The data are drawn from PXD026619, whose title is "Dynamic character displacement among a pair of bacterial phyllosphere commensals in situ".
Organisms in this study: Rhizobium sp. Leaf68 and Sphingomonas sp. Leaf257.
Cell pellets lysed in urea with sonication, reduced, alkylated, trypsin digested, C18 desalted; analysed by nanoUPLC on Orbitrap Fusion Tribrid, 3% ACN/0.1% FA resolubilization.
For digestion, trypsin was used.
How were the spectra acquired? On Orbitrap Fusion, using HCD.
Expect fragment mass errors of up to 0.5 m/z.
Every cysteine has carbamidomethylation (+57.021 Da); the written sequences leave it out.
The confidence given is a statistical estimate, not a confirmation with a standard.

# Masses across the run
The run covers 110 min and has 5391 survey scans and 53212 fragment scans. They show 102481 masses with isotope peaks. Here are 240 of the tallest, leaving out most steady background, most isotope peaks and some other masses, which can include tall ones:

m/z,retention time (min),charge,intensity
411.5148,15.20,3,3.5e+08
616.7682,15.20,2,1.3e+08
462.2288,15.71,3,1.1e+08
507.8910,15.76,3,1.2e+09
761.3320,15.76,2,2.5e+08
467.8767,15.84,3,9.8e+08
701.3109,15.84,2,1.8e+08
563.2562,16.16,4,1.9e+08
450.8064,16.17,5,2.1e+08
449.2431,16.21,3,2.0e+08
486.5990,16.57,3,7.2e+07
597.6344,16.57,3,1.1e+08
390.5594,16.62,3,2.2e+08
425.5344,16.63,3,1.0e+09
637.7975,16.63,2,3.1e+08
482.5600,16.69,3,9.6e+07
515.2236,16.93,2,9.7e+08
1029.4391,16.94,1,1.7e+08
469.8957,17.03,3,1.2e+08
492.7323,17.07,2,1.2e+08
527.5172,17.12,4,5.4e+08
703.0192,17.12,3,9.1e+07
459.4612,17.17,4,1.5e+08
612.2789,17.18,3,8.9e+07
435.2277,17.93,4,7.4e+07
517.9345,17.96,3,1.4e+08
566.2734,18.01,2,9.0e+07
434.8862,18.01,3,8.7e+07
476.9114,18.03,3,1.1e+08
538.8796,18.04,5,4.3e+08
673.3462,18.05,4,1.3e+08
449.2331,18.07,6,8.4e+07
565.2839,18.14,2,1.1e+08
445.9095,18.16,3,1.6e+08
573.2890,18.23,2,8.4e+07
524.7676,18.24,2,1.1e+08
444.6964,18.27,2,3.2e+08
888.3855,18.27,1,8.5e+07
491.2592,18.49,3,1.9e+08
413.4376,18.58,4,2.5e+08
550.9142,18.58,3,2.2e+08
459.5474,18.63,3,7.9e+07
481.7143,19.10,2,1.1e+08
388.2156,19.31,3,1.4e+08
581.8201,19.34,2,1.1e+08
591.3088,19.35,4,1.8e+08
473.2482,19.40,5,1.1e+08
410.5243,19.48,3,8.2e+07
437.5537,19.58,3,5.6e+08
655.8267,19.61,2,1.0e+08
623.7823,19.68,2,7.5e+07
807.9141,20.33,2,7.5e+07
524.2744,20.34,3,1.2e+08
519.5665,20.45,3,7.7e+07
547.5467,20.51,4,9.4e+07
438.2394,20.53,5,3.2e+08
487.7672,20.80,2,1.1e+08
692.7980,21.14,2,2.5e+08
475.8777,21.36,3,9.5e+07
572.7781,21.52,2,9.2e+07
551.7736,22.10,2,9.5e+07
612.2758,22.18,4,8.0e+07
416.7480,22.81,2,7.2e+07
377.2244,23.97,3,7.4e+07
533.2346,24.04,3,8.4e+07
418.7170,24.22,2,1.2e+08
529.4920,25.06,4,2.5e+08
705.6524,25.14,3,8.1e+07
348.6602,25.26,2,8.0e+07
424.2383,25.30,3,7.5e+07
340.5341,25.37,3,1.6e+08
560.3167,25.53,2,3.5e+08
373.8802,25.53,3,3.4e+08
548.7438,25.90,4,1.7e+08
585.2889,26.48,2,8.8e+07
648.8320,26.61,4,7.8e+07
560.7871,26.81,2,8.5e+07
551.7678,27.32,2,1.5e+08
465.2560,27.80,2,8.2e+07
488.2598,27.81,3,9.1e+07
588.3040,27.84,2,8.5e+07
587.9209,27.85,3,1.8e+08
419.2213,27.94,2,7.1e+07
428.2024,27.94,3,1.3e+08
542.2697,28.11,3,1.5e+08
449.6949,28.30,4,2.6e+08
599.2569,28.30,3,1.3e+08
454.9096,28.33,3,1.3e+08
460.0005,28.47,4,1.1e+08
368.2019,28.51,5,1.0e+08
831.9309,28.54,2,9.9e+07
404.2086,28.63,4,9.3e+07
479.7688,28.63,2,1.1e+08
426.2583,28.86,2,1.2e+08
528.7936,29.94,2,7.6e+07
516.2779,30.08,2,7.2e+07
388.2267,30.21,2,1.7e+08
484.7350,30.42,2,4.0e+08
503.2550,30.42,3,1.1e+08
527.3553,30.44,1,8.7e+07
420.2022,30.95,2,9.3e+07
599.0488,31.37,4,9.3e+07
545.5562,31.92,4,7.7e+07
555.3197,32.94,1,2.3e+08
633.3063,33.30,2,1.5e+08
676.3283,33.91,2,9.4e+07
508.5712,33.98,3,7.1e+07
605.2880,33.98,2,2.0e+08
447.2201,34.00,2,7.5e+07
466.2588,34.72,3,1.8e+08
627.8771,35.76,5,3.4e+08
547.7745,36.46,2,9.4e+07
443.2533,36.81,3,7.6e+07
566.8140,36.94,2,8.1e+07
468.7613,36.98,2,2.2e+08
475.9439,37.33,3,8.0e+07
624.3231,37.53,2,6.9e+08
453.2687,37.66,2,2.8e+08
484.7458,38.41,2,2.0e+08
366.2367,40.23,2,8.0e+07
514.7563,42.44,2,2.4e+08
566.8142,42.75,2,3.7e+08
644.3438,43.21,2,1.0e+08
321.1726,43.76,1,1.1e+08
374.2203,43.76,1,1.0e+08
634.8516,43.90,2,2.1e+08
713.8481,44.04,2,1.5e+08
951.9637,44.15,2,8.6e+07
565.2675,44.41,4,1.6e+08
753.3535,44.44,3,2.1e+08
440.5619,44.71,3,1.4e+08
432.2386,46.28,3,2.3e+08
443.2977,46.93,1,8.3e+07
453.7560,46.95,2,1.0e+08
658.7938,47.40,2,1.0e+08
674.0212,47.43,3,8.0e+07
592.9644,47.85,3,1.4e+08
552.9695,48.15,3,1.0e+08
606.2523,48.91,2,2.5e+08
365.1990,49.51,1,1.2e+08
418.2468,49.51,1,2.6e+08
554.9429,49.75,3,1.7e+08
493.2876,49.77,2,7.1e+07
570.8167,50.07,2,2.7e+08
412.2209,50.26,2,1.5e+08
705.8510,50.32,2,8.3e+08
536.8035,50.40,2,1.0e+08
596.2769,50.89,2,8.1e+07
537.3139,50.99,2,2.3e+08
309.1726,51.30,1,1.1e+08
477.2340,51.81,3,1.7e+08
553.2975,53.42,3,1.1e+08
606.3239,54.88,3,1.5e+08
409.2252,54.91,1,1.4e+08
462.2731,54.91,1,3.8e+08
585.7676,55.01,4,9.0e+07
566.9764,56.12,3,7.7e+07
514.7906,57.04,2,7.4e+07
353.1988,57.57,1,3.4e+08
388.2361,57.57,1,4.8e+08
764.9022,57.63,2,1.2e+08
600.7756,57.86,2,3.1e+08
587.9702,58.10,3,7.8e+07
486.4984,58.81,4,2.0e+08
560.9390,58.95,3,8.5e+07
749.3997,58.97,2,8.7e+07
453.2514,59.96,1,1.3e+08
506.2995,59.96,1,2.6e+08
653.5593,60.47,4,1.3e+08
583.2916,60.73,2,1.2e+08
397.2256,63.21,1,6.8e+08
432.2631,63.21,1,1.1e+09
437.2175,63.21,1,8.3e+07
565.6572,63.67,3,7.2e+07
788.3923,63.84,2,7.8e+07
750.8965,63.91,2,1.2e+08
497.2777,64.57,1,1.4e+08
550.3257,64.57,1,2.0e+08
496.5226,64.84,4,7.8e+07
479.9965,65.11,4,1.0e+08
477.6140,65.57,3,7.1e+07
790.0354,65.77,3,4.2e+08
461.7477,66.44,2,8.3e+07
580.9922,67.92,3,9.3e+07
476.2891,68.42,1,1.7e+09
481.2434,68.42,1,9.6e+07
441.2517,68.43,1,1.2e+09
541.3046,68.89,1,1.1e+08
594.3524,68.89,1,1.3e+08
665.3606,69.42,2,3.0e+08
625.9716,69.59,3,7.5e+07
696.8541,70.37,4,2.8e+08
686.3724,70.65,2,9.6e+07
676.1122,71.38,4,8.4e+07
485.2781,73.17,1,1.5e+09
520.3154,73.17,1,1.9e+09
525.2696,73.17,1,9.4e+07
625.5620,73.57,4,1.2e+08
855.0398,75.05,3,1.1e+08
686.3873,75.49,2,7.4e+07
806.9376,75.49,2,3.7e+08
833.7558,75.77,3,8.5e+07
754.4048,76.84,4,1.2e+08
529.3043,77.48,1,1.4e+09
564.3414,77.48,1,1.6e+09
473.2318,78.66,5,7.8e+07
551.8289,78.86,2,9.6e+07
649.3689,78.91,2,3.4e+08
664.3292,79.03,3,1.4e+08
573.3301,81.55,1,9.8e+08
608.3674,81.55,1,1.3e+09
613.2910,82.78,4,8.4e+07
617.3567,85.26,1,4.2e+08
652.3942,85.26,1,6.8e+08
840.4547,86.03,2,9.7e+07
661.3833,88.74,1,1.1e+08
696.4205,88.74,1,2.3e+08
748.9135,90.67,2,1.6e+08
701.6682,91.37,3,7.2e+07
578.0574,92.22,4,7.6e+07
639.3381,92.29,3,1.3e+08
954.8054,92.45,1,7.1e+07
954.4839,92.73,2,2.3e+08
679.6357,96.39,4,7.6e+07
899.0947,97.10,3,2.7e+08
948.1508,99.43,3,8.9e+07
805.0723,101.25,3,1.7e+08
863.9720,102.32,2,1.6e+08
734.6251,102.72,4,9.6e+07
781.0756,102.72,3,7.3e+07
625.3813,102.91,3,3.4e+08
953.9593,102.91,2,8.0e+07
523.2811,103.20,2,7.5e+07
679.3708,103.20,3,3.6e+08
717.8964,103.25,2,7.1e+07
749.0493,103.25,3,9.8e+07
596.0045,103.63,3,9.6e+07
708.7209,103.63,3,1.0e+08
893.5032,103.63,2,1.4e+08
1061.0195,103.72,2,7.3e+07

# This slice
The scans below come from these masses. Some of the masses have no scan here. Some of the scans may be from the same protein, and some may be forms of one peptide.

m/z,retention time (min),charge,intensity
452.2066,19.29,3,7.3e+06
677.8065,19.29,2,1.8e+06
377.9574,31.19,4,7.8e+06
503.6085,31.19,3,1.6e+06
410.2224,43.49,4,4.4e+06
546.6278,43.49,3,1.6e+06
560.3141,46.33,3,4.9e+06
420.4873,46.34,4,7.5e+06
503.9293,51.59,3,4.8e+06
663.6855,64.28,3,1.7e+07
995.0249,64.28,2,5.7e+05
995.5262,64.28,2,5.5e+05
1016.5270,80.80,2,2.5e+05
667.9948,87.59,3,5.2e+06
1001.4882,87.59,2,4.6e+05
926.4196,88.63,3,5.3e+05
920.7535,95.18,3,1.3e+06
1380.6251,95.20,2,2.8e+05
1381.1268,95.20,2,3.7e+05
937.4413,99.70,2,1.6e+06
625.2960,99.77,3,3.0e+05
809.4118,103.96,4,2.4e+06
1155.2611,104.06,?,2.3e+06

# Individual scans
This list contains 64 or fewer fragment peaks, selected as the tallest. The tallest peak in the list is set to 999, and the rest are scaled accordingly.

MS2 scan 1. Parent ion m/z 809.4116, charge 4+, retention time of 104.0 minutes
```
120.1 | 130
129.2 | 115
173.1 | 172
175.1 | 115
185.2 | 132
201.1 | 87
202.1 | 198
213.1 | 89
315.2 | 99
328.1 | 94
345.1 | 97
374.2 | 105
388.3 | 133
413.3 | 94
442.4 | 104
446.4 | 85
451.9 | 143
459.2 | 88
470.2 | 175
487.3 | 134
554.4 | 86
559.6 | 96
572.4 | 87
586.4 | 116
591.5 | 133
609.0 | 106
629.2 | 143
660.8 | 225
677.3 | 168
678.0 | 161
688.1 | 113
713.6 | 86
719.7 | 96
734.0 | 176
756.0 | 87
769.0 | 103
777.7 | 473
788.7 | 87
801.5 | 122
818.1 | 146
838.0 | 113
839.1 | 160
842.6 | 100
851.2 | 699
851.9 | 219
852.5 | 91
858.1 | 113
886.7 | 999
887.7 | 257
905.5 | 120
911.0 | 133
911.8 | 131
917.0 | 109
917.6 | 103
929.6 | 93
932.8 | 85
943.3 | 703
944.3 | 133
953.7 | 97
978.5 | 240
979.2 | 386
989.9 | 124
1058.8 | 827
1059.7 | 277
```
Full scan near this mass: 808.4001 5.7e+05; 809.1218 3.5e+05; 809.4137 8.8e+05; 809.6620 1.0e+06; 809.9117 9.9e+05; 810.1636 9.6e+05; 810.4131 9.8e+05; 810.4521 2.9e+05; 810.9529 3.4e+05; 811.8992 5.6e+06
Annotated peaks:
* 175.1 = y1 +R
* 572.4 = y5
* 609.0 = y11²⁺
* 734.0 = y13²⁺ +IH
* 777.7 = y14²⁺ +S
* 851.2 = y15²⁺ +F
* 886.7 = y16²⁺ +A
* 943.3 = y17²⁺ +L
* 1058.8 = y19²⁺ +CA
* 173.1 = b2 +AT
* 374.2 = b4 +SN
* 487.3 = b5 +I
* 554.4 = y5-H2O
* 470.2 = b5-NH3
* 629.2 = b6-H2O or y17³⁺
* 978.5 = y18²⁺ or a10
* 120.1 = F immonium
Putative IDs:
1. ATSNICTNSGLCALAFSIHMTLLGEAGLRR, 90%
From: Probable glycine dehydrogenase (decarboxylating) subunit 1 (gcvPA, A0ABU5LTW5, Sphingomonas sanguinis)

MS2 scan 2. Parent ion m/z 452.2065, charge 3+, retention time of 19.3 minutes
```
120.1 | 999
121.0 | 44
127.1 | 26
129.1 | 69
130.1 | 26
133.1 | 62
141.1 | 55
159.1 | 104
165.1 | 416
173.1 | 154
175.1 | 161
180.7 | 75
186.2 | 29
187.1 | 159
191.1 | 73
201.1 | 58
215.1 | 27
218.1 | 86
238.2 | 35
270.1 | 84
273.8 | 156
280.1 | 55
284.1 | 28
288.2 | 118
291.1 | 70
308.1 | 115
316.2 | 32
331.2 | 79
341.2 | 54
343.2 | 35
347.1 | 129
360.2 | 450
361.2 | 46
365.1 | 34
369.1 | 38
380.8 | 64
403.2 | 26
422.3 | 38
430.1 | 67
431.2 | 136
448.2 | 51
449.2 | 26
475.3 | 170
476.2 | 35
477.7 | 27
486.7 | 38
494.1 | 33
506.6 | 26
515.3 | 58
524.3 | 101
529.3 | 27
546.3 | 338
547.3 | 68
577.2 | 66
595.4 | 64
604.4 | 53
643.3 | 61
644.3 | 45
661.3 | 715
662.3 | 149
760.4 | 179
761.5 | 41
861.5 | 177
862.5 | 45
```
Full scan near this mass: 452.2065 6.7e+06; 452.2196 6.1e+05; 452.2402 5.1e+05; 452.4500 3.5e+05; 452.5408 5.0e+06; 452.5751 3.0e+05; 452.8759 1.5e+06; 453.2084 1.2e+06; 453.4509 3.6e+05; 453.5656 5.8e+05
Annotated peaks:
* 175.1 = y1 +R
* 360.2 = y3 +GK
* 475.3 = y4 +D
* 546.3 = y5 +A
* 273.8 = y5²⁺
* 661.3 = y6 +D
* 760.4 = y7 +V
* 380.8 = y7²⁺
* 861.5 = y8 +T
* 431.2 = y8²⁺
* 288.2 = y8³⁺
* 524.3 = y10²⁺ +GE
* 604.4 = y11²⁺ +C
* 308.1 = b2 +FC
* 365.1 = b3 +G
* 494.1 = b4 +E
* 343.2 = y3-NH3
* 347.1 = b3-H2O
* 577.2 = b5-H2O
* 280.1 = a2
* 120.1 = F immonium
* 361.2 = y3+i
* 547.3 = y5+i
* 662.3 = y6+i
* 761.5 = y7+i
* 862.5 = y8+i
Putative IDs:
1. FCGETVDADGKR, 99%
From: Probable glycine dehydrogenase (decarboxylating) subunit 1 (gcvPA, A0ABU5LTW5, Sphingomonas sanguinis)

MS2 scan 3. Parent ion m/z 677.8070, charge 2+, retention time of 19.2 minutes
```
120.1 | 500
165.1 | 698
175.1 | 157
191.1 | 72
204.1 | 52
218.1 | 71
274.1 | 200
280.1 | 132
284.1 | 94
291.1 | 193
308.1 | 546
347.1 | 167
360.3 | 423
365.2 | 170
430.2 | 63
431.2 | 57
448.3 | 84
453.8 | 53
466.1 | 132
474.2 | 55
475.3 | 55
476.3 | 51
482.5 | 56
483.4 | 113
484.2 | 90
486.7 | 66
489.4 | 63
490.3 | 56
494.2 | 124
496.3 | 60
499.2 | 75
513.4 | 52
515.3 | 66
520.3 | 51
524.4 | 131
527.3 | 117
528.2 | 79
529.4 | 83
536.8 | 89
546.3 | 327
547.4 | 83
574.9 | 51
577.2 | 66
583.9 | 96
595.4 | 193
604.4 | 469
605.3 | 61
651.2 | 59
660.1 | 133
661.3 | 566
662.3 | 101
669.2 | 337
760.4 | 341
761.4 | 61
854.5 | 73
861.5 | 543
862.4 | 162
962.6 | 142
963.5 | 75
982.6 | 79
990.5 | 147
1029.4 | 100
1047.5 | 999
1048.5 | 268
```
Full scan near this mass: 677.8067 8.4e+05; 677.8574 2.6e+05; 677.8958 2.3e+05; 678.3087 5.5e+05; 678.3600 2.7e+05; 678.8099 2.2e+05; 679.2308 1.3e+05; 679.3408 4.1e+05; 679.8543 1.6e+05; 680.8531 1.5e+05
Same neutral mass as scan 2, at another charge and at about the same time. The peaks in common include scan 2's y1, y3, y5, y6, y7, y8, y10²⁺ and y11²⁺.
Annotated peaks:
* 175.1 = y1 +R
* 360.3 = y3 +GK
* 546.3 = y5 +AD
* 661.3 = y6 +D
* 760.4 = y7 +V
* 861.5 = y8 +T
* 990.5 = y9 +E
* 1047.5 = y10 +G
* 524.4 = y10²⁺
* 604.4 = y11²⁺ +C
* 308.1 = b2 +FC
* 365.2 = b3 +G
* 494.2 = b4 +E
* 529.4 = y5-NH3
* 1029.4 = y10-H2O
* 515.3 = y10-H2O²⁺
* 291.1 = b2-NH3
* 347.1 = b3-H2O
* 577.2 = b5-H2O
* 280.1 = a2
* 466.1 = a4
* 595.4 = b5 or y11-H2O²⁺
* 669.2 = p-H2O²⁺
* 547.4 = y5+i
* 662.3 = y6+i
* 761.4 = y7+i
* 1048.5 = y10+i
Putative IDs:
1. FCGETVDADGKR, 99%
From: Probable glycine dehydrogenase (decarboxylating) subunit 1 (gcvPA, A0ABU5LTW5, Sphingomonas sanguinis)

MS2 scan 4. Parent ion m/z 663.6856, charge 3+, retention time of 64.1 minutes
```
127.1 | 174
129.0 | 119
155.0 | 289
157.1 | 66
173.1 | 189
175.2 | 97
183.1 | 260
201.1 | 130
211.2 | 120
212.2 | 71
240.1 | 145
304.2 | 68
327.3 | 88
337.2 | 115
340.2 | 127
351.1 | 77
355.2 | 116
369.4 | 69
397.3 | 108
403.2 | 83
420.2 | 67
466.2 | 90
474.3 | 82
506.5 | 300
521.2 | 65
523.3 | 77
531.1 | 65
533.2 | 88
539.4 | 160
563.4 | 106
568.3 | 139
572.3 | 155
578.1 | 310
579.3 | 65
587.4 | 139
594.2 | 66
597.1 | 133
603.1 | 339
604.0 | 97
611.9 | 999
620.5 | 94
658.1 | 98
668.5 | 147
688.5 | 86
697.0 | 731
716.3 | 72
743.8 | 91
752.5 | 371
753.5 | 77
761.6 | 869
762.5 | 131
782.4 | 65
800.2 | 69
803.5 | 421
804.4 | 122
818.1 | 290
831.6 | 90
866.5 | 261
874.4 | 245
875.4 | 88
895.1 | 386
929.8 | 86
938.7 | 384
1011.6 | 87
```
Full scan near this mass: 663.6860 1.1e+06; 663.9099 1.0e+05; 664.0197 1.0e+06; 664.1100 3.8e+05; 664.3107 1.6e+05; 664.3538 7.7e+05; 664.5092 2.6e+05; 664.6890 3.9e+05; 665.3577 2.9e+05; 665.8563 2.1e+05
Annotated peaks:
* 175.2 = y1 +R
* 304.2 = y2 +E
* 403.2 = y3 +V
* 474.3 = y4 +A
* 587.4 = y5 +L
* 716.3 = y6 +E
* 803.5 = y7 +S
* 874.4 = y8 +A
* 1011.6 = y9 +H
* 506.5 = y9²⁺
* 563.4 = y10²⁺ +N
* 611.9 = y11²⁺ +P
* 668.5 = y12²⁺ +L
* 697.0 = y13²⁺ +G
* 761.6 = y14²⁺ +E
* 818.1 = y15²⁺ +I
* 866.5 = y16²⁺ +P
* 578.1 = y16³⁺
* 895.1 = y17²⁺ +G
* 938.7 = y18²⁺ +S
* 201.1 = b2 +LS
* 355.2 = b4 +GP
* 594.2 = b12²⁺
* 157.1 = y1-H2O
* 752.5 = y14-H2O²⁺
* 183.1 = b2-H2O
* 240.1 = b3-H2O
* 337.2 = b4-H2O
* 579.3 = b6-H2O
* 173.1 = a2
* 597.1 = y17³⁺ or b6
* 658.1 = p-H2O³⁺
* 804.4 = y7+i
* 875.4 = y8+i
Putative IDs:
1. LSGPIEGLPNHASELAVER, 99%
From: a variant or close relative of Probable glycine dehydrogenase (decarboxylating) subunit 1 (gcvPA, A0ABU5LTW5, Sphingomonas sanguinis)

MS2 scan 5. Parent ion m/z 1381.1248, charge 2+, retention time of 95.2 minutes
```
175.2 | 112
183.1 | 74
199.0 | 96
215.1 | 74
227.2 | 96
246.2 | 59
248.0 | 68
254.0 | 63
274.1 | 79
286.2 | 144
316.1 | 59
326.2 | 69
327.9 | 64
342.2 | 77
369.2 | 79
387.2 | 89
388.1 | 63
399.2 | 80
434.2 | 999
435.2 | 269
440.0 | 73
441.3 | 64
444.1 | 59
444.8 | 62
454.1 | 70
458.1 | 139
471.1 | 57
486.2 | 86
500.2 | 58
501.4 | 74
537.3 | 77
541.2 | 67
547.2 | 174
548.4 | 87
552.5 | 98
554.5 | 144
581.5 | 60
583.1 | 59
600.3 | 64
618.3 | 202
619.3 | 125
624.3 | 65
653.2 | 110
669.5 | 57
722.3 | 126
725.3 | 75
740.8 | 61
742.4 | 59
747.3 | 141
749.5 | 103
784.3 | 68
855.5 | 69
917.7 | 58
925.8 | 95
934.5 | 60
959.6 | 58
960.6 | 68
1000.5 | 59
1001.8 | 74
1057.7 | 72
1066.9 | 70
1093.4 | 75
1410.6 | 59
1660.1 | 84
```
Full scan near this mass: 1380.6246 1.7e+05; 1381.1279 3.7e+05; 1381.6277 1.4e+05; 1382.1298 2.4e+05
Annotated peaks:
* 175.2 = y1 +R
* 246.2 = y2 +A
* 434.2 = y4 +GM
* 547.2 = y5 +I
* 618.3 = y6 +A
* 747.3 = y7 +E
* 1093.4 = y9 +CW
* 227.2 = b2 +LL
* 500.2 = b5 +GTD
* 784.3 = b8 +VAN
* 855.5 = b9 +A
* 600.3 = y6-H2O
* 199.0 = a2
* 435.2 = y4+i
Putative IDs:
1. LLGTDVANASMYDGSTACWEAIGMAR picked at isotope +1, 90%
From: Probable glycine dehydrogenase (decarboxylating) subunit 1 (gcvPA, A0ABU5LTW5, Sphingomonas sanguinis)

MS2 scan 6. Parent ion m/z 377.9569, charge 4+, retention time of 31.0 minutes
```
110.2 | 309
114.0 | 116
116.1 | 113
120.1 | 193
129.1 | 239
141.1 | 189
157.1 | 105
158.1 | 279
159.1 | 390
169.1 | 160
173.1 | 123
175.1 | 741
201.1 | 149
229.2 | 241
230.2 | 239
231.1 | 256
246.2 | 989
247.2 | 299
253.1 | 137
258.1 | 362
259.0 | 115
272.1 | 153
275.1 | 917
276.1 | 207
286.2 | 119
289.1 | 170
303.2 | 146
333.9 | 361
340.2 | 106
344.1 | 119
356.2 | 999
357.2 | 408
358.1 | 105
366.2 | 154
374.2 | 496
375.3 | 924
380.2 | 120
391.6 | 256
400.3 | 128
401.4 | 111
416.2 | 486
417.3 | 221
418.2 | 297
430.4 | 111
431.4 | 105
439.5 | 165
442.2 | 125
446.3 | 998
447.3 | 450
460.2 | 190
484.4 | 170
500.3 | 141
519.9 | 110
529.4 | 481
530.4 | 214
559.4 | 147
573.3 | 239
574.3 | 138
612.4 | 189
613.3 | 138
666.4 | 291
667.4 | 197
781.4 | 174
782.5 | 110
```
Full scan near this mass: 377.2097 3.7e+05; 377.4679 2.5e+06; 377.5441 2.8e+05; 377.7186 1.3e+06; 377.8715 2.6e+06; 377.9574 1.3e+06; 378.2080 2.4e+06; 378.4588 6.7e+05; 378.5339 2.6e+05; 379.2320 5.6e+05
Annotated peaks:
* 175.1 = y1 +R
* 303.2 = y2 +Q
* 416.2 = y3 +I
* 529.4 = y4 +L
* 666.4 = y5 +H
* 333.9 = y5²⁺
* 781.4 = y6 +D
* 484.4 = y8²⁺ +SV
* 519.9 = y9²⁺ +A
* 275.1 = b2 +HH
* 374.2 = b3 +V
* 157.1 = y1-H2O
* 158.1 = y1-NH3
* 286.2 = y2-NH3
* 110.2 = H immonium
* 530.4 = y4+i
* 782.5 = y6+i
Putative IDs:
1. HHVPASVDHLIQR, 99%
From: Probable glycine dehydrogenase (decarboxylating) subunit 1 (gcvPA, A0ABU5LTW5, Sphingomonas sanguinis)

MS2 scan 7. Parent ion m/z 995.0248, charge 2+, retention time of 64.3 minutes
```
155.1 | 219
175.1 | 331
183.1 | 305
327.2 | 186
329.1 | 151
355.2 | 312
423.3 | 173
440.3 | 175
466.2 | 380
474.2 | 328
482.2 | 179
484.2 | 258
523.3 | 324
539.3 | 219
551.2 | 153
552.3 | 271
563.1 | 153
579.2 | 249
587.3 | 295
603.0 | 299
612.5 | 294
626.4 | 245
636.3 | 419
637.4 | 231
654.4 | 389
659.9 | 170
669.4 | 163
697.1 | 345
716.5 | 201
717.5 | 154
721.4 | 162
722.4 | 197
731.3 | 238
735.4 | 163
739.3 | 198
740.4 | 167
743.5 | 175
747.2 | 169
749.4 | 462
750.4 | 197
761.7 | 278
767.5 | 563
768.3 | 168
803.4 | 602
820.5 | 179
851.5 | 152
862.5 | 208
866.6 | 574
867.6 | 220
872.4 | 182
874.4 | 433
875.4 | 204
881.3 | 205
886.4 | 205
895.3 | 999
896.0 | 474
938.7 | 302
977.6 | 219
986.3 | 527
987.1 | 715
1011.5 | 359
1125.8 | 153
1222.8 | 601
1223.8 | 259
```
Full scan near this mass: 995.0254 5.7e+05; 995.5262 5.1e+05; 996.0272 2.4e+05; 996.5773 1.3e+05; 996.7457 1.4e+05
The same neutral mass as scan 4, at another charge and at about the same time. Shared peaks include that scan's y6, y7, y8, y9, y13²⁺, y16²⁺, y17²⁺ and y18²⁺.
Annotated peaks:
* 175.1 = y1 +R
* 474.2 = y4 +AVE
* 587.3 = y5 +L
* 716.5 = y6 +E
* 803.4 = y7 +S
* 874.4 = y8 +A
* 1011.5 = y9 +H
* 1222.8 = y11 +PN
* 697.1 = y13²⁺ +GL
* 866.6 = y16²⁺ +PIE
* 895.3 = y17²⁺ +G
* 938.7 = y18²⁺ +S
* 355.2 = b4
* 654.4 = b7 +IEG
* 767.5 = b8 +L
* 183.1 = b2-H2O
* 636.3 = b7-H2O
* 749.4 = b8-H2O
* 327.2 = a4
* 440.3 = a5
* 626.4 = a7
* 739.3 = a8
* 986.3 = p-H2O²⁺
* 637.4 = b7-H2O+i
* 750.4 = b8-H2O+i
* 768.3 = b8+i
* 875.4 = y8+i
* 1223.8 = y11+i
Putative IDs:
1. LSGPIEGLPNHASELAVER, 99%
From: a variant or close relative of Probable glycine dehydrogenase (decarboxylating) subunit 1 (gcvPA, A0ABU5LTW5, Sphingomonas sanguinis)

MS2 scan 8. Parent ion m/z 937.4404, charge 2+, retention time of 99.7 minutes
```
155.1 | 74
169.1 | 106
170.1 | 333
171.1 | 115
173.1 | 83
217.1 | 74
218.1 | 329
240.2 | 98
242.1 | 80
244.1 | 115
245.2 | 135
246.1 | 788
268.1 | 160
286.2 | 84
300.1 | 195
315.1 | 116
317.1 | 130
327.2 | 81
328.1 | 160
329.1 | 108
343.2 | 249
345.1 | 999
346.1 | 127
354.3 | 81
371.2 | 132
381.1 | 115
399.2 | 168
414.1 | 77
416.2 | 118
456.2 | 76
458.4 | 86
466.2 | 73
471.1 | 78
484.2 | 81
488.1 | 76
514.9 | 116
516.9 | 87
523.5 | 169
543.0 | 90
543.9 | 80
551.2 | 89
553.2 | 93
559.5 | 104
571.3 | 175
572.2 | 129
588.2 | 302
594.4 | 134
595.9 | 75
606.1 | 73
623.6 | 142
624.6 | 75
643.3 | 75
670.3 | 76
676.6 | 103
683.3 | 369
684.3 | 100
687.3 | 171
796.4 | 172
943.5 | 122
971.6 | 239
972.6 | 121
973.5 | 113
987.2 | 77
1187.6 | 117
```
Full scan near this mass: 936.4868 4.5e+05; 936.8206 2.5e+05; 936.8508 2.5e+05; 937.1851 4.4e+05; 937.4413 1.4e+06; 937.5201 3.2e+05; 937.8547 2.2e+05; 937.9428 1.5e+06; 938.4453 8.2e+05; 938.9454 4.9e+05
Annotated peaks:
* 466.2 = y4
* 683.3 = y6 +GC
* 796.4 = y7 +L
* 943.5 = y8 +F
* 1187.6 = y10 +PF
* 594.4 = y10²⁺
* 246.1 = b2 +NM
* 345.1 = b3 +V
* 416.2 = b4 +A
* 588.2 = b6 +GD
* 687.3 = b7 +V
* 327.2 = b3-H2O
* 328.1 = b3-NH3
* 399.2 = b4-NH3
* 456.2 = b5-NH3
* 571.3 = b6-NH3
* 670.3 = b7-NH3
* 218.1 = a2
* 317.1 = a3
* 684.3 = y6+i
Putative IDs:
1. NMVAGDVPFFLGCGAYR, 99%
From: Probable glycine dehydrogenase (decarboxylating) subunit 1 (gcvPA, A0ABU5LTW5, Sphingomonas sanguinis)

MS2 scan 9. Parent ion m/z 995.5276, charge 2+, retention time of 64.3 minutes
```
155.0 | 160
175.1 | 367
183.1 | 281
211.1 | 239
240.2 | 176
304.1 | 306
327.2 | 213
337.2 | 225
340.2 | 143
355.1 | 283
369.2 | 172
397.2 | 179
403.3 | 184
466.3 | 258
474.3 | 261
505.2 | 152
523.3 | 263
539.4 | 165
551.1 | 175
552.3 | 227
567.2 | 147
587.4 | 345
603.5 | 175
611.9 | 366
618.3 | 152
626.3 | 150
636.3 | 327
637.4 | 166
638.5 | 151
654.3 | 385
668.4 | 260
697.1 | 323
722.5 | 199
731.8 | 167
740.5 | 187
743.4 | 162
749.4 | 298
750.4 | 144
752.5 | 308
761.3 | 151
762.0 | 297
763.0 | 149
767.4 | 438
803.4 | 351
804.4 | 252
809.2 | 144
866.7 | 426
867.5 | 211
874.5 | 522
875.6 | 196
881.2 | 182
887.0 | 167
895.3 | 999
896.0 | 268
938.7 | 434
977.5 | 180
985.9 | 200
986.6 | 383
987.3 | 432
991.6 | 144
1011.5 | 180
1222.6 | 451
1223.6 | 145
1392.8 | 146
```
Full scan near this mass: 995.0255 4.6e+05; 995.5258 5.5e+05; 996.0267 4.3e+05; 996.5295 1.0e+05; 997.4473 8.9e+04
Annotated peaks:
* 175.1 = y1 +R
* 304.1 = y2 +E
* 403.3 = y3 +V
* 474.3 = y4 +A
* 587.4 = y5 +L
* 803.4 = y7 +SE
* 874.5 = y8 +A
* 1011.5 = y9 +H
* 1222.6 = y11 +PN
* 611.9 = y11²⁺
* 668.4 = y12²⁺ +L
* 1392.8 = y13 +G
* 697.1 = y13²⁺
* 761.3 = y14²⁺ +E
* 866.7 = y16²⁺ +PI
* 895.3 = y17²⁺ +G
* 938.7 = y18²⁺ +S
* 355.1 = b4
* 654.3 = b7 +IEG
* 767.4 = b8 +L
* 183.1 = b2-H2O
* 240.2 = b3-H2O
* 337.2 = b4-H2O
* 636.3 = b7-H2O
* 749.4 = b8-H2O
* 327.2 = a4
* 626.3 = a7
* 985.9 = p-H2O²⁺
* 637.4 = b7-H2O+i
* 750.4 = b8-H2O+i
* 875.6 = y8+i
* 1223.6 = y11+i
Putative IDs:
1. LSGPIEGLPNHASELAVER picked at isotope +1, 99%
From: a variant or close relative of Probable glycine dehydrogenase (decarboxylating) subunit 1 (gcvPA, A0ABU5LTW5, Sphingomonas sanguinis)

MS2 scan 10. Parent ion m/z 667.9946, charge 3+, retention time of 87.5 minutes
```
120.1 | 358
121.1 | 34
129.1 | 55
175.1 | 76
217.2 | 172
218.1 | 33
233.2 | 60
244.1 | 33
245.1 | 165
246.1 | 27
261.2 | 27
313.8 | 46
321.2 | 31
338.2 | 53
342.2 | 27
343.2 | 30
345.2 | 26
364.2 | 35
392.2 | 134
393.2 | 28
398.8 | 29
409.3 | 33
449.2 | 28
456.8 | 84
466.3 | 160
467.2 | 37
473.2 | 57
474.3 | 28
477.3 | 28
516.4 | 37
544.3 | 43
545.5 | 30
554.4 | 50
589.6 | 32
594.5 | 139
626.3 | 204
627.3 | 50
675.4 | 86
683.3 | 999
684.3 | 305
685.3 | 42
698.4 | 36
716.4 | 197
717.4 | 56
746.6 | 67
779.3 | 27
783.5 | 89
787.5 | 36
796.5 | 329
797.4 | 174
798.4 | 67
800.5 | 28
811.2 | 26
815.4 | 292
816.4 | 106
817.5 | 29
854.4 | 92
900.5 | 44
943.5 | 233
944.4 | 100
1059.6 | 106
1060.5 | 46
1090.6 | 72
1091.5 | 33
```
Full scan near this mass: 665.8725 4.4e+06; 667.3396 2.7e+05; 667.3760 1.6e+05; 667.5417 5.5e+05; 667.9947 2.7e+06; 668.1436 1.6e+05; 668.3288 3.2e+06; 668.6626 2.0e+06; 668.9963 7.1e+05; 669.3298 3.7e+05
Against scan 8, this peptide measures about 128.10 Da heavier. Recurring here: that scan's y4, y6, y7, y8 and y10²⁺. Moved by the same mass: scan 8's b3 to 473.2 (b4 here), b4 to 544.3 (b5 here), b6 to 716.4 (b7 here), b7 to 815.4 (b8 here).
Annotated peaks:
* 175.1 = y1 +R
* 338.2 = y2 +Y
* 409.3 = y3 +A
* 466.3 = y4 +G
* 626.3 = y5 +C
* 313.8 = y5²⁺
* 683.3 = y6 +G
* 342.2 = y6²⁺
* 796.5 = y7 +L
* 398.8 = y7²⁺
* 943.5 = y8 +F
* 1090.6 = y9 +F
* 594.5 = y10²⁺ +P
* 473.2 = b4
* 544.3 = b5 +A
* 716.4 = b7 +GD
* 815.4 = b8 +V
* 456.8 = b9²⁺ +P
* 1059.6 = b10 +F
* 321.2 = y2-NH3
* 392.2 = y3-NH3
* 698.4 = b7-H2O
* 120.1 = F immonium
* 393.2 = y3-NH3+i
* 467.2 = y4+i
* 627.3 = y5+i
* 684.3 = y6+i
* 717.4 = b7+i
* 816.4 = b8+i
* 944.4 = y8+i
* 1060.5 = b10+i
* 1091.5 = y9+i
Putative IDs:
1. KNMVAGDVPFFLGCGAYR, 99%
From: Probable glycine dehydrogenase (decarboxylating) subunit 1 (gcvPA, A0ABU5LTW5, Sphingomonas sanguinis)

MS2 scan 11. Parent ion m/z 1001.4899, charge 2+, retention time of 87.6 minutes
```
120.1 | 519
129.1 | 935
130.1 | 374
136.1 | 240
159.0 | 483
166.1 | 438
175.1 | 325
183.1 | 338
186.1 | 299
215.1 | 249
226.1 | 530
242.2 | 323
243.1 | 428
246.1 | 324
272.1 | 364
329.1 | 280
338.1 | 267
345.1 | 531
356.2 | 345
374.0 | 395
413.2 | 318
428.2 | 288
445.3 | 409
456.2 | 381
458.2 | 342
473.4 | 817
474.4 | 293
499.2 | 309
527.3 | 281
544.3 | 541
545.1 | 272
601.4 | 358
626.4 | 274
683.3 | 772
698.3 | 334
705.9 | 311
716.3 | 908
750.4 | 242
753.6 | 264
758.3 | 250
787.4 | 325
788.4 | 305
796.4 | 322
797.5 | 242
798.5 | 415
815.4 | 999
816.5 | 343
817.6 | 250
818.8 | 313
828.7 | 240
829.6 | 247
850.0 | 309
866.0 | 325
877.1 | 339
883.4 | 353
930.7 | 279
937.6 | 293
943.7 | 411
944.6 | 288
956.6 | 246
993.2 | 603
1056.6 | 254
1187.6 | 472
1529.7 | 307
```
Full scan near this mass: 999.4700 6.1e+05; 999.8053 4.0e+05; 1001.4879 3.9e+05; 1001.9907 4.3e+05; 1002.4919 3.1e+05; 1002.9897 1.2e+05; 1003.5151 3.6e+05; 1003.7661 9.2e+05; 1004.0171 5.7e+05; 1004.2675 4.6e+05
The same neutral mass as scan 10, in a different charge state and at about the same time. Recurring here: that scan's b5, b7, b8, y1, y2, y5, y6 and y7.
Annotated peaks:
* 175.1 = y1 +R
* 338.1 = y2 +Y
* 626.4 = y5 +CGA
* 683.3 = y6 +G
* 796.4 = y7 +L
* 1187.6 = y10 +PFF
* 1529.7 = y14
* 937.6 = y17²⁺ +NMV
* 243.1 = b2 +KN
* 473.4 = b4 +MV
* 544.3 = b5 +A
* 601.4 = b6 +G
* 716.3 = b7 +D
* 815.4 = b8 +V
* 226.1 = b2-NH3
* 356.2 = b3-H2O
* 456.2 = b4-NH3
* 527.3 = b5-NH3
* 698.3 = b7-H2O
* 215.1 = a2
* 445.3 = a4
* 787.4 = a8
* 120.1 = F immonium
* 136.1 = Y immonium
* 474.4 = b4+i
* 816.5 = b8+i
Putative IDs:
1. KNMVAGDVPFFLGCGAYR, 99%
From: Probable glycine dehydrogenase (decarboxylating) subunit 1 (gcvPA, A0ABU5LTW5, Sphingomonas sanguinis)

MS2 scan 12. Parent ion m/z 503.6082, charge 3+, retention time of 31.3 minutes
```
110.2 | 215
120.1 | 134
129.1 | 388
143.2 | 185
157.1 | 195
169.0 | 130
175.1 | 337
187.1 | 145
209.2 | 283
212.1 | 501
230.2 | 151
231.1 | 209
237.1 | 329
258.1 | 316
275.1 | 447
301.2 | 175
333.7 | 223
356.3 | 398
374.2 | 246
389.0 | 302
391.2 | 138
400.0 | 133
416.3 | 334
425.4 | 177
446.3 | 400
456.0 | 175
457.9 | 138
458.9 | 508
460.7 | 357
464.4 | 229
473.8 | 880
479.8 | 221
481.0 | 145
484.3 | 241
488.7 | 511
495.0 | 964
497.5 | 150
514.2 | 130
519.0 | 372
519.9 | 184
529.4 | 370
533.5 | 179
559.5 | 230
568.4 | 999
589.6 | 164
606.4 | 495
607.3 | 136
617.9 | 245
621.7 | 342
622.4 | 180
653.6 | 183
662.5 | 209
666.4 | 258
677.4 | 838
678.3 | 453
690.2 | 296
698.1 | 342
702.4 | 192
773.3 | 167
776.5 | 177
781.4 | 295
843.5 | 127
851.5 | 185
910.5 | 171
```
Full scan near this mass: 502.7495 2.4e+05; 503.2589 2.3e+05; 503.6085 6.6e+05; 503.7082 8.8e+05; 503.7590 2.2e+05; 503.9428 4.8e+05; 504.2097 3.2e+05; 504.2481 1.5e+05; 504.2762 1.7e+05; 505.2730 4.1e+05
Same neutral mass as scan 6, at another charge and at about the same time. Recurring here: scan 6's b3, y1, y3, y4, y5, y5²⁺, y6 and y8²⁺.
Annotated peaks:
* 175.1 = y1 +R
* 416.3 = y3 +IQ
* 529.4 = y4 +L
* 666.4 = y5 +H
* 333.7 = y5²⁺
* 781.4 = y6 +D
* 391.2 = y6²⁺
* 484.3 = y8²⁺ +SV
* 568.4 = y10²⁺ +PA
* 617.9 = y11²⁺ +V
* 275.1 = b2 +HH
* 374.2 = b3 +V
* 843.5 = b8
* 157.1 = y1-H2O
Putative IDs:
1. HHVPASVDHLIQR, 99%
From: Probable glycine dehydrogenase (decarboxylating) subunit 1 (gcvPA, A0ABU5LTW5, Sphingomonas sanguinis)

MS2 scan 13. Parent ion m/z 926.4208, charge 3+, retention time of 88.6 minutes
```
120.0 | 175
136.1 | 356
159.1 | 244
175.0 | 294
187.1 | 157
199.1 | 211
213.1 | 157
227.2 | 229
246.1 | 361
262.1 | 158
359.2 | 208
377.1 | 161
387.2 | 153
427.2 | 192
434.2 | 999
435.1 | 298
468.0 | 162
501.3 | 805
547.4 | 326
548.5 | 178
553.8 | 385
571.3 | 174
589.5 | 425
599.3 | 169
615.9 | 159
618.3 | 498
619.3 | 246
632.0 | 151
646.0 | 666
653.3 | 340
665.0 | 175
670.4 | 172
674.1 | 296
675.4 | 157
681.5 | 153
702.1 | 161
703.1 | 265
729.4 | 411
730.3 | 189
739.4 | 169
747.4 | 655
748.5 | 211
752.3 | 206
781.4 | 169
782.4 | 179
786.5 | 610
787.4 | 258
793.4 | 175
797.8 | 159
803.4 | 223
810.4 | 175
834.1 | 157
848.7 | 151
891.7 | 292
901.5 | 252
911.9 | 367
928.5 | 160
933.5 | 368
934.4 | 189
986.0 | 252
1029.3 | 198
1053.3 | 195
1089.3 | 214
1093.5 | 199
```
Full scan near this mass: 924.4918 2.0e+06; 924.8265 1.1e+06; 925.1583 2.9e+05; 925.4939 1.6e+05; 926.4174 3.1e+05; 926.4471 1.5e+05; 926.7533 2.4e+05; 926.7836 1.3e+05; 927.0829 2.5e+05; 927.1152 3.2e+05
Annotated peaks:
* 175.0 = y1 +R
* 246.1 = y2 +A
* 377.1 = y3 +M
* 434.2 = y4 +G
* 618.3 = y6 +AI
* 747.4 = y7 +E
* 933.5 = y8 +W
* 1093.5 = y9 +C
* 227.2 = b2 +LL
* 599.3 = b6
* 670.4 = b7 +A
* 359.2 = y3-H2O
* 729.4 = y7-H2O
* 675.4 = b13-H2O²⁺
* 797.8 = b16-H2O²⁺
* 199.1 = a2
* 571.3 = a6
* 547.4 = y5 or y9²⁺
* 136.1 = Y immonium
* 159.1 = W immonium
* 435.1 = y4+i
* 619.3 = y6+i
* 730.3 = y7-H2O+i
* 748.5 = y7+i
* 934.4 = y8+i
Putative IDs:
1. LLGTDVANASM[Oxidation]YDGSTACWEAIGMAR picked at isotope +1, 99%
From: Probable glycine dehydrogenase (decarboxylating) subunit 1 (gcvPA, A0ABU5LTW5, Sphingomonas sanguinis)

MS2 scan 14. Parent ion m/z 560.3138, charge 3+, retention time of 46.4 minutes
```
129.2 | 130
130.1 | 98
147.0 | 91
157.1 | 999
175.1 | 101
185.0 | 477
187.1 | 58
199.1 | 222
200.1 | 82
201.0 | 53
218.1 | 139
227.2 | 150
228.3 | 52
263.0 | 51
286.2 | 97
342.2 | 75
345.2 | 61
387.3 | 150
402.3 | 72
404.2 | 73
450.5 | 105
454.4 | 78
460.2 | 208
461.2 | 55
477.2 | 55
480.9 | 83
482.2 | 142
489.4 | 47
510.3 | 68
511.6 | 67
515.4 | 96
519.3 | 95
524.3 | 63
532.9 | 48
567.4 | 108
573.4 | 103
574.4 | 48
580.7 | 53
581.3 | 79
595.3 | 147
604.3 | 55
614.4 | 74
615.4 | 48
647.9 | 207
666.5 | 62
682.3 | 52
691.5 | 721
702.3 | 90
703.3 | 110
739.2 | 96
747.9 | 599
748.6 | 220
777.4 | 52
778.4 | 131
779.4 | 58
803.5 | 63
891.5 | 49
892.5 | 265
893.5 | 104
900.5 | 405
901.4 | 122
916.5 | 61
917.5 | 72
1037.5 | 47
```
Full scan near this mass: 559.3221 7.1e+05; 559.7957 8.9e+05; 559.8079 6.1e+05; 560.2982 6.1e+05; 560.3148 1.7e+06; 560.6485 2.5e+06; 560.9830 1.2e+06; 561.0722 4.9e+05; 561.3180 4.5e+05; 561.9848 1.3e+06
Annotated peaks:
* 147.0 = y1 +K
* 218.1 = y2 +A
* 404.2 = y4 +SV
* 666.5 = y6 +YV
* 803.5 = y7 +H
* 402.3 = y7²⁺
* 900.5 = y8 +P
* 1037.5 = y9 +H
* 519.3 = y9²⁺
* 604.3 = y11²⁺ +GL
* 647.9 = y12²⁺ +S
* 691.5 = y13²⁺ +S
* 747.9 = y14²⁺ +L
* 185.0 = b2 +AI
* 129.2 = y1-H2O
* 595.3 = y11-H2O²⁺
* 454.4 = b5-H2O
* 157.1 = a2
* 614.4 = a7
* 901.4 = y8+i
Putative IDs:
1. AILSSGLHPHYVSVAK, 99%
From: Probable glycine dehydrogenase (decarboxylating) subunit 1 (gcvPA, A0ABU5LTW5, Sphingomonas sanguinis)

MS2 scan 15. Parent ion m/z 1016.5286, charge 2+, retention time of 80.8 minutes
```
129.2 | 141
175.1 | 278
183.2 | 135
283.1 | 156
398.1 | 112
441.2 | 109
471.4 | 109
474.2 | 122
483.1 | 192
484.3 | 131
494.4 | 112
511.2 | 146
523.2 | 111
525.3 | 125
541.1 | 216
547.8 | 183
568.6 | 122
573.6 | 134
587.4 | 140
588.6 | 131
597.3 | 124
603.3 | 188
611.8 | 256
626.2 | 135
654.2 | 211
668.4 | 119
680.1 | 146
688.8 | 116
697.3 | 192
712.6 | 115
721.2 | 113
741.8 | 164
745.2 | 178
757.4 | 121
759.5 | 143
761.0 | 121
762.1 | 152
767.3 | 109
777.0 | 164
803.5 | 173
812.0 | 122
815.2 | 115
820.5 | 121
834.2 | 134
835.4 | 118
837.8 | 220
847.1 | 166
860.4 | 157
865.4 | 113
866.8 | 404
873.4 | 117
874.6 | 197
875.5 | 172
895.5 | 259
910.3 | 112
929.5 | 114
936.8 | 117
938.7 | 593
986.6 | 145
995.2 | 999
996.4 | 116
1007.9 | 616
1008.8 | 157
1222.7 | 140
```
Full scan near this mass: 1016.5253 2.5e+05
Relative to scan 7, this peptide measures about 43.01 Da heavier. Shared peaks include scan 7's y1, y4, y5, y7, y8, y11, y16²⁺ and y18²⁺. Moved by the same mass: that scan's b4 to 398.1, b7 to 697.3.
Annotated peaks:
* 175.1 = y1 +R
* 474.2 = y4 +AVE
* 587.4 = y5 +L
* 803.5 = y7 +SE
* 874.6 = y8 +A
* 1222.7 = y11 +PNH
* 611.8 = y11²⁺
* 668.4 = y12²⁺ +L
* 866.8 = y16²⁺
* 938.7 = y18²⁺ +SG
* 398.1 = b4
* 511.2 = b5 +I
* 697.3 = b7 +EG
* 283.1 = b3-H2O
* 129.2 = a1
* 1007.9 = p-H2O²⁺
Putative IDs:
1. [Carbamyl]-LSGPIEGLPNHASELAVER, 90%
From: a variant or close relative of Probable glycine dehydrogenase (decarboxylating) subunit 1 (gcvPA, A0ABU5LTW5, Sphingomonas sanguinis)

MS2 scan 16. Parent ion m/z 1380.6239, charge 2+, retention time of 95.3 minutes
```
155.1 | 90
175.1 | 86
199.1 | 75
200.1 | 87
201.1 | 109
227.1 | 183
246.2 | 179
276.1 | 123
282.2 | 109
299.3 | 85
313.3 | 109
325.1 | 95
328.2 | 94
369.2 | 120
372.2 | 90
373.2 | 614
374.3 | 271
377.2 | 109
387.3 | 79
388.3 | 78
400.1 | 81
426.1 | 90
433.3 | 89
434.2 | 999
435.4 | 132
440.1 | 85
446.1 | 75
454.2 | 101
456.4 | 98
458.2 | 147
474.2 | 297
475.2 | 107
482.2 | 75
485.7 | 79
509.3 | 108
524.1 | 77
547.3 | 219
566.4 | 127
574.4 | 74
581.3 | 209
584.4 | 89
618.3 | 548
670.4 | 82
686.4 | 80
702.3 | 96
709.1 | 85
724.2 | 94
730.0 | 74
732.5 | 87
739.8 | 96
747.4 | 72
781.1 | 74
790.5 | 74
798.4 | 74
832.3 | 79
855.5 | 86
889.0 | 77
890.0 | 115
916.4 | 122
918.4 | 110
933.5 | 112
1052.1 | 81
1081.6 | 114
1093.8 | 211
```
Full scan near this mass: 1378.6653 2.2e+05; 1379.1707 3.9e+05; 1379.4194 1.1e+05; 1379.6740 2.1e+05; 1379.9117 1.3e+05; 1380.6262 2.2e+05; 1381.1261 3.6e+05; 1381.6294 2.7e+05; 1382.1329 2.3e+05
Annotated peaks:
* 175.1 = y1 +R
* 246.2 = y2 +A
* 377.2 = y3 +M
* 434.2 = y4 +G
* 547.3 = y5 +I
* 618.3 = y6 +A
* 747.4 = y7 +E
* 933.5 = y8 +W
* 1081.6 = y20²⁺
* 227.1 = b2 +LL
* 670.4 = b7
* 855.5 = b9 +NA
* 482.2 = b5-H2O
* 581.3 = b6-H2O
* 199.1 = a2
* 435.4 = y4+i
Putative IDs:
1. LLGTDVANASMYDGSTACWEAIGMAR, 99%
From: Probable glycine dehydrogenase (decarboxylating) subunit 1 (gcvPA, A0ABU5LTW5, Sphingomonas sanguinis)

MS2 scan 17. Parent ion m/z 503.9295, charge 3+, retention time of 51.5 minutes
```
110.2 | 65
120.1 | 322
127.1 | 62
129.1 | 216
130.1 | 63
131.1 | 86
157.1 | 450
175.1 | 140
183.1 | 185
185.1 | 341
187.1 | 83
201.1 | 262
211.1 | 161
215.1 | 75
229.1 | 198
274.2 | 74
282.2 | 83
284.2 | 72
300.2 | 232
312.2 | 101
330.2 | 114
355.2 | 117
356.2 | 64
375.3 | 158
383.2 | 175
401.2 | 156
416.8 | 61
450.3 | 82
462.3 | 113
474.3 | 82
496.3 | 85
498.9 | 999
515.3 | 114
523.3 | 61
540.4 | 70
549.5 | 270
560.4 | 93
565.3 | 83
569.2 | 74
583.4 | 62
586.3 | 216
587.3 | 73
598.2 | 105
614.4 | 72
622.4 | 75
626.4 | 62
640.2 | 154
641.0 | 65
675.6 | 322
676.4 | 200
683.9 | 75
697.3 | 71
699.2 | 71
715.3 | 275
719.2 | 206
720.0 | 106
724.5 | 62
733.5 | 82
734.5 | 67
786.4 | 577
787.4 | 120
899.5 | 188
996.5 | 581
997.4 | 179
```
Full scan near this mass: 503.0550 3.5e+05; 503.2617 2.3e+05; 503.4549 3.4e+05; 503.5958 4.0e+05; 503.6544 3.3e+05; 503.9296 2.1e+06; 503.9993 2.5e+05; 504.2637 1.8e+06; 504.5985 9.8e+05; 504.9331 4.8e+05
Annotated peaks:
* 355.2 = y3 +HAK
* 515.3 = y4 +C
* 586.3 = y5 +A
* 715.3 = y6 +E
* 786.4 = y7 +A
* 899.5 = y8 +L
* 450.3 = y8²⁺
* 996.5 = y9 +P
* 498.9 = y9²⁺
* 549.5 = y10²⁺ +T
* 185.1 = b2 +IA
* 300.2 = b3 +D
* 724.5 = b7
* 129.1 = y1-H2O
* 201.1 = y2-NH3
* 697.3 = y6-H2O
* 540.4 = y10-H2O²⁺
* 282.2 = b3-H2O
* 496.3 = b5-H2O
* 157.1 = a2
* 583.4 = a6
* 110.2 = H immonium
* 587.3 = y5+i
* 787.4 = y7+i
* 997.4 = y9+i
Putative IDs:
1. IADLTPLAEACHAK, 99%
From: Probable glycine dehydrogenase (decarboxylating) subunit 1 (gcvPA, A0ABU5LTW5, Sphingomonas sanguinis)

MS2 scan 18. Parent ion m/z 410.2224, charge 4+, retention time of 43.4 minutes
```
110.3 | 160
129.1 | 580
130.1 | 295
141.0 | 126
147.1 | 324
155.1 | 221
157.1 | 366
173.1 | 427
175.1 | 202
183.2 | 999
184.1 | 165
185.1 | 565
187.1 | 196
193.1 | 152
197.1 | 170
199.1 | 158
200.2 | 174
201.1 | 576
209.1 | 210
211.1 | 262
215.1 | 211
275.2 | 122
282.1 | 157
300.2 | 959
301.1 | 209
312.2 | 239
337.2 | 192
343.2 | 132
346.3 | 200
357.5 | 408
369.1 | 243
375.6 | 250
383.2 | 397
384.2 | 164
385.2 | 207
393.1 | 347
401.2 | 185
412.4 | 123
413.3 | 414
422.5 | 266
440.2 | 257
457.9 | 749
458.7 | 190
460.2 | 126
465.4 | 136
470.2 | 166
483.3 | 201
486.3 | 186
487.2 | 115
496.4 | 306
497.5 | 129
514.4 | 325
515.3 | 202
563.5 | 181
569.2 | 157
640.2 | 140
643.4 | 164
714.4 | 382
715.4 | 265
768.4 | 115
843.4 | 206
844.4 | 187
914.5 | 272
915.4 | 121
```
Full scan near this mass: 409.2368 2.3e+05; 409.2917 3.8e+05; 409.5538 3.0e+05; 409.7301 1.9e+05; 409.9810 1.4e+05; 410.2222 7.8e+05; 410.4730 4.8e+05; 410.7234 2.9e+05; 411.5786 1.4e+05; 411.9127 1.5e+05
Compared with scan 17, this peptide measures about 128.09 Da heavier. The peaks in common include scan 17's b2 and b3. Shifted by that mass: that scan's y3 to 483.3 (y4 here), y4 to 643.4 (y5 here), y5 to 714.4 (y6 here), y6 to 843.4 (y7 here), y7 to 914.5 (y8 here).
Annotated peaks:
* 147.1 = y1 +K
* 275.2 = y2 +K
* 346.3 = y3 +A
* 483.3 = y4 +H
* 643.4 = y5 +C
* 714.4 = y6 +A
* 843.4 = y7 +E
* 422.5 = y7²⁺
* 914.5 = y8 +A
* 457.9 = y8²⁺
* 185.1 = b2 +IA
* 300.2 = b3 +D
* 413.3 = b4 +L
* 129.1 = y1-H2O
* 157.1 = a2
* 282.1 = b3-H2O or y7³⁺
* 514.4 = b5 or y9²⁺
* 915.4 = y8+i
Putative IDs:
1. IADLTPLAEACHAKK, 99%
From: Probable glycine dehydrogenase (decarboxylating) subunit 1 (gcvPA, A0ABU5LTW5, Sphingomonas sanguinis)

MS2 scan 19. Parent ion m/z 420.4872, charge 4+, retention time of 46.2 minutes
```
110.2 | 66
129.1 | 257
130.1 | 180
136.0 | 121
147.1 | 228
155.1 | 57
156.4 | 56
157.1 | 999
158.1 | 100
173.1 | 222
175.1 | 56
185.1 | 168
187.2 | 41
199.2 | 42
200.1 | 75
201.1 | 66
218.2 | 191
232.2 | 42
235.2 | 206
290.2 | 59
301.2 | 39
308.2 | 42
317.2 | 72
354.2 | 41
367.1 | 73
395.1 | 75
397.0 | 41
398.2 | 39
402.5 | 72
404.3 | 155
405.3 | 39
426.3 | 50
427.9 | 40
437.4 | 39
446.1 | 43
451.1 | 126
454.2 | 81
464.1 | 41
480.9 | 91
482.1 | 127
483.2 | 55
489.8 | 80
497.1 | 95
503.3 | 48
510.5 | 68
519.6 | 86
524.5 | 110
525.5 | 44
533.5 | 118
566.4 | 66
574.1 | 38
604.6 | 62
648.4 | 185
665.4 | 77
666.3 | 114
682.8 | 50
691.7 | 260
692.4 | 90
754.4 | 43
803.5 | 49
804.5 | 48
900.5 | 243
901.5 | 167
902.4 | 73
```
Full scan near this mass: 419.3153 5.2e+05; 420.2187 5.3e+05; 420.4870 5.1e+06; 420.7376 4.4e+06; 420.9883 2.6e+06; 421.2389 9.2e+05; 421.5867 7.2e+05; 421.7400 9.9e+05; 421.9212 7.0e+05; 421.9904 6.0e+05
Same neutral mass as scan 14, in a different charge state and at about the same time. Shared peaks include that scan's y2, y4, y6, y7, y8, y9²⁺, y11²⁺ and y13²⁺.
Annotated peaks:
* 147.1 = y1 +K
* 218.2 = y2 +A
* 317.2 = y3 +V
* 404.3 = y4 +S
* 503.3 = y5 +V
* 666.3 = y6 +Y
* 803.5 = y7 +H
* 900.5 = y8 +P
* 451.1 = y8²⁺
* 519.6 = y9²⁺ +H
* 604.6 = y11²⁺ +GL
* 691.7 = y13²⁺ +SS
* 185.1 = b2 +AI
* 129.1 = y1-H2O
* 200.1 = y2-H2O
* 454.2 = b5-H2O
* 157.1 = a2
* 136.0 = Y immonium
* 405.3 = y4+i
* 901.5 = y8+i
Putative IDs:
1. AILSSGLHPHYVSVAK, 99%
From: Probable glycine dehydrogenase (decarboxylating) subunit 1 (gcvPA, A0ABU5LTW5, Sphingomonas sanguinis)

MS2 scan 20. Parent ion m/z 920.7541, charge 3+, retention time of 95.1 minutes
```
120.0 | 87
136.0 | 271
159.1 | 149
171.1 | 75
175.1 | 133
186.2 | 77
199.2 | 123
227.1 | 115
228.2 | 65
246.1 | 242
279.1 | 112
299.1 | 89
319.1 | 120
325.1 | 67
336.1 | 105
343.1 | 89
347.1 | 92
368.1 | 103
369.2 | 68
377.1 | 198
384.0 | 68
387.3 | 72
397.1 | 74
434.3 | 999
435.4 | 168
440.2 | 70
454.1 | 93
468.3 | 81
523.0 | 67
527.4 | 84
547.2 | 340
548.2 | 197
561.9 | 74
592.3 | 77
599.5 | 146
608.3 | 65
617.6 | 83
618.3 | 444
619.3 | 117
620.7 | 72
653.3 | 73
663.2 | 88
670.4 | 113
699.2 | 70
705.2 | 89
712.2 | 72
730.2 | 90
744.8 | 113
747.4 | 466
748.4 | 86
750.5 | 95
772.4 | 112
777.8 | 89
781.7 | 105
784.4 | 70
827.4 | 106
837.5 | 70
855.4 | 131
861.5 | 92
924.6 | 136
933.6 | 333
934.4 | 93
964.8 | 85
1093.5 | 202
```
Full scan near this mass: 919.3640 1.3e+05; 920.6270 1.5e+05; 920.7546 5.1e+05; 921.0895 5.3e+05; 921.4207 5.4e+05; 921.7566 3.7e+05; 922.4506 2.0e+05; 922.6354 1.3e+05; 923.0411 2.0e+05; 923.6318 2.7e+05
The same neutral mass as scan 16, at another charge and at about the same time. The peaks in common include scan 16's y1, y2, y3, y4, y5, y6, y7 and y8.
Annotated peaks:
* 175.1 = y1 +R
* 246.1 = y2 +A
* 377.1 = y3 +M
* 434.3 = y4 +G
* 547.2 = y5 +I
* 618.3 = y6 +A
* 747.4 = y7 +E
* 933.6 = y8 +W
* 1093.5 = y9 +C
* 227.1 = b2 +LL
* 599.5 = b6
* 670.4 = b7 +A
* 784.4 = b8 +N
* 855.4 = b9 +A
* 837.5 = b9-H2O
* 924.6 = b10-H2O
* 199.2 = a2
* 705.2 = y13²⁺ or b14²⁺
* 136.0 = Y immonium
* 159.1 = W immonium
* 435.4 = y4+i
* 619.3 = y6+i
* 934.4 = y8+i
Putative IDs:
1. LLGTDVANASMYDGSTACWEAIGMAR, 99%
From: Probable glycine dehydrogenase (decarboxylating) subunit 1 (gcvPA, A0ABU5LTW5, Sphingomonas sanguinis)

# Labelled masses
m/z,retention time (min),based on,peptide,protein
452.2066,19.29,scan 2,FCGETVDADGKR,gcvPA
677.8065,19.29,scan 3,FCGETVDADGKR,gcvPA
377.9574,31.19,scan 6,HHVPASVDHLIQR,gcvPA
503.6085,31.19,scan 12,HHVPASVDHLIQR,gcvPA
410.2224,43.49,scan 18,IADLTPLAEACHAKK,gcvPA
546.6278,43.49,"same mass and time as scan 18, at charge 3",IADLTPLAEACHAKK,gcvPA
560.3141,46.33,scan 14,AILSSGLHPHYVSVAK,gcvPA
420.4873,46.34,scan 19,AILSSGLHPHYVSVAK,gcvPA
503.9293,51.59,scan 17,IADLTPLAEACHAK,gcvPA
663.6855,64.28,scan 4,LSGPIEGLPNHASELAVER,a variant or close relative of gcvPA
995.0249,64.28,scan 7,LSGPIEGLPNHASELAVER,a variant or close relative of gcvPA
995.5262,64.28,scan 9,LSGPIEGLPNHASELAVER picked at isotope +1,a variant or close relative of gcvPA
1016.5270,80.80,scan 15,[Carbamyl]-LSGPIEGLPNHASELAVER,a variant or close relative of gcvPA
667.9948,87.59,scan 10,KNMVAGDVPFFLGCGAYR,gcvPA
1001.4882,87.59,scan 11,KNMVAGDVPFFLGCGAYR,gcvPA
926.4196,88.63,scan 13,LLGTDVANASM[Oxidation]YDGSTACWEAIGMAR picked at isotope +1,gcvPA
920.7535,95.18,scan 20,LLGTDVANASMYDGSTACWEAIGMAR,gcvPA
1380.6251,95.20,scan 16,LLGTDVANASMYDGSTACWEAIGMAR,gcvPA
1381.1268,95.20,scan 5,LLGTDVANASMYDGSTACWEAIGMAR picked at isotope +1,gcvPA
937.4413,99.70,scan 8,NMVAGDVPFFLGCGAYR,gcvPA
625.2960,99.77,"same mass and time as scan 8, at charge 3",NMVAGDVPFFLGCGAYR,gcvPA
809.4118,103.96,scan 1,ATSNICTNSGLCALAFSIHMTLLGEAGLRR,gcvPA
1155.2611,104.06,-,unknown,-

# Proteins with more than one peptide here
- Scans 1, 2, 3, 4, 5, 6, 7, 8, 9, 10, 11, 12, 13, 14, 15, 16, 17, 18, 19 and 20: 10 peptides of Probable glycine dehydrogenase (decarboxylating) subunit 1 (gcvPA, A0ABU5LTW5, Sphingomonas sanguinis) or of its close relatives.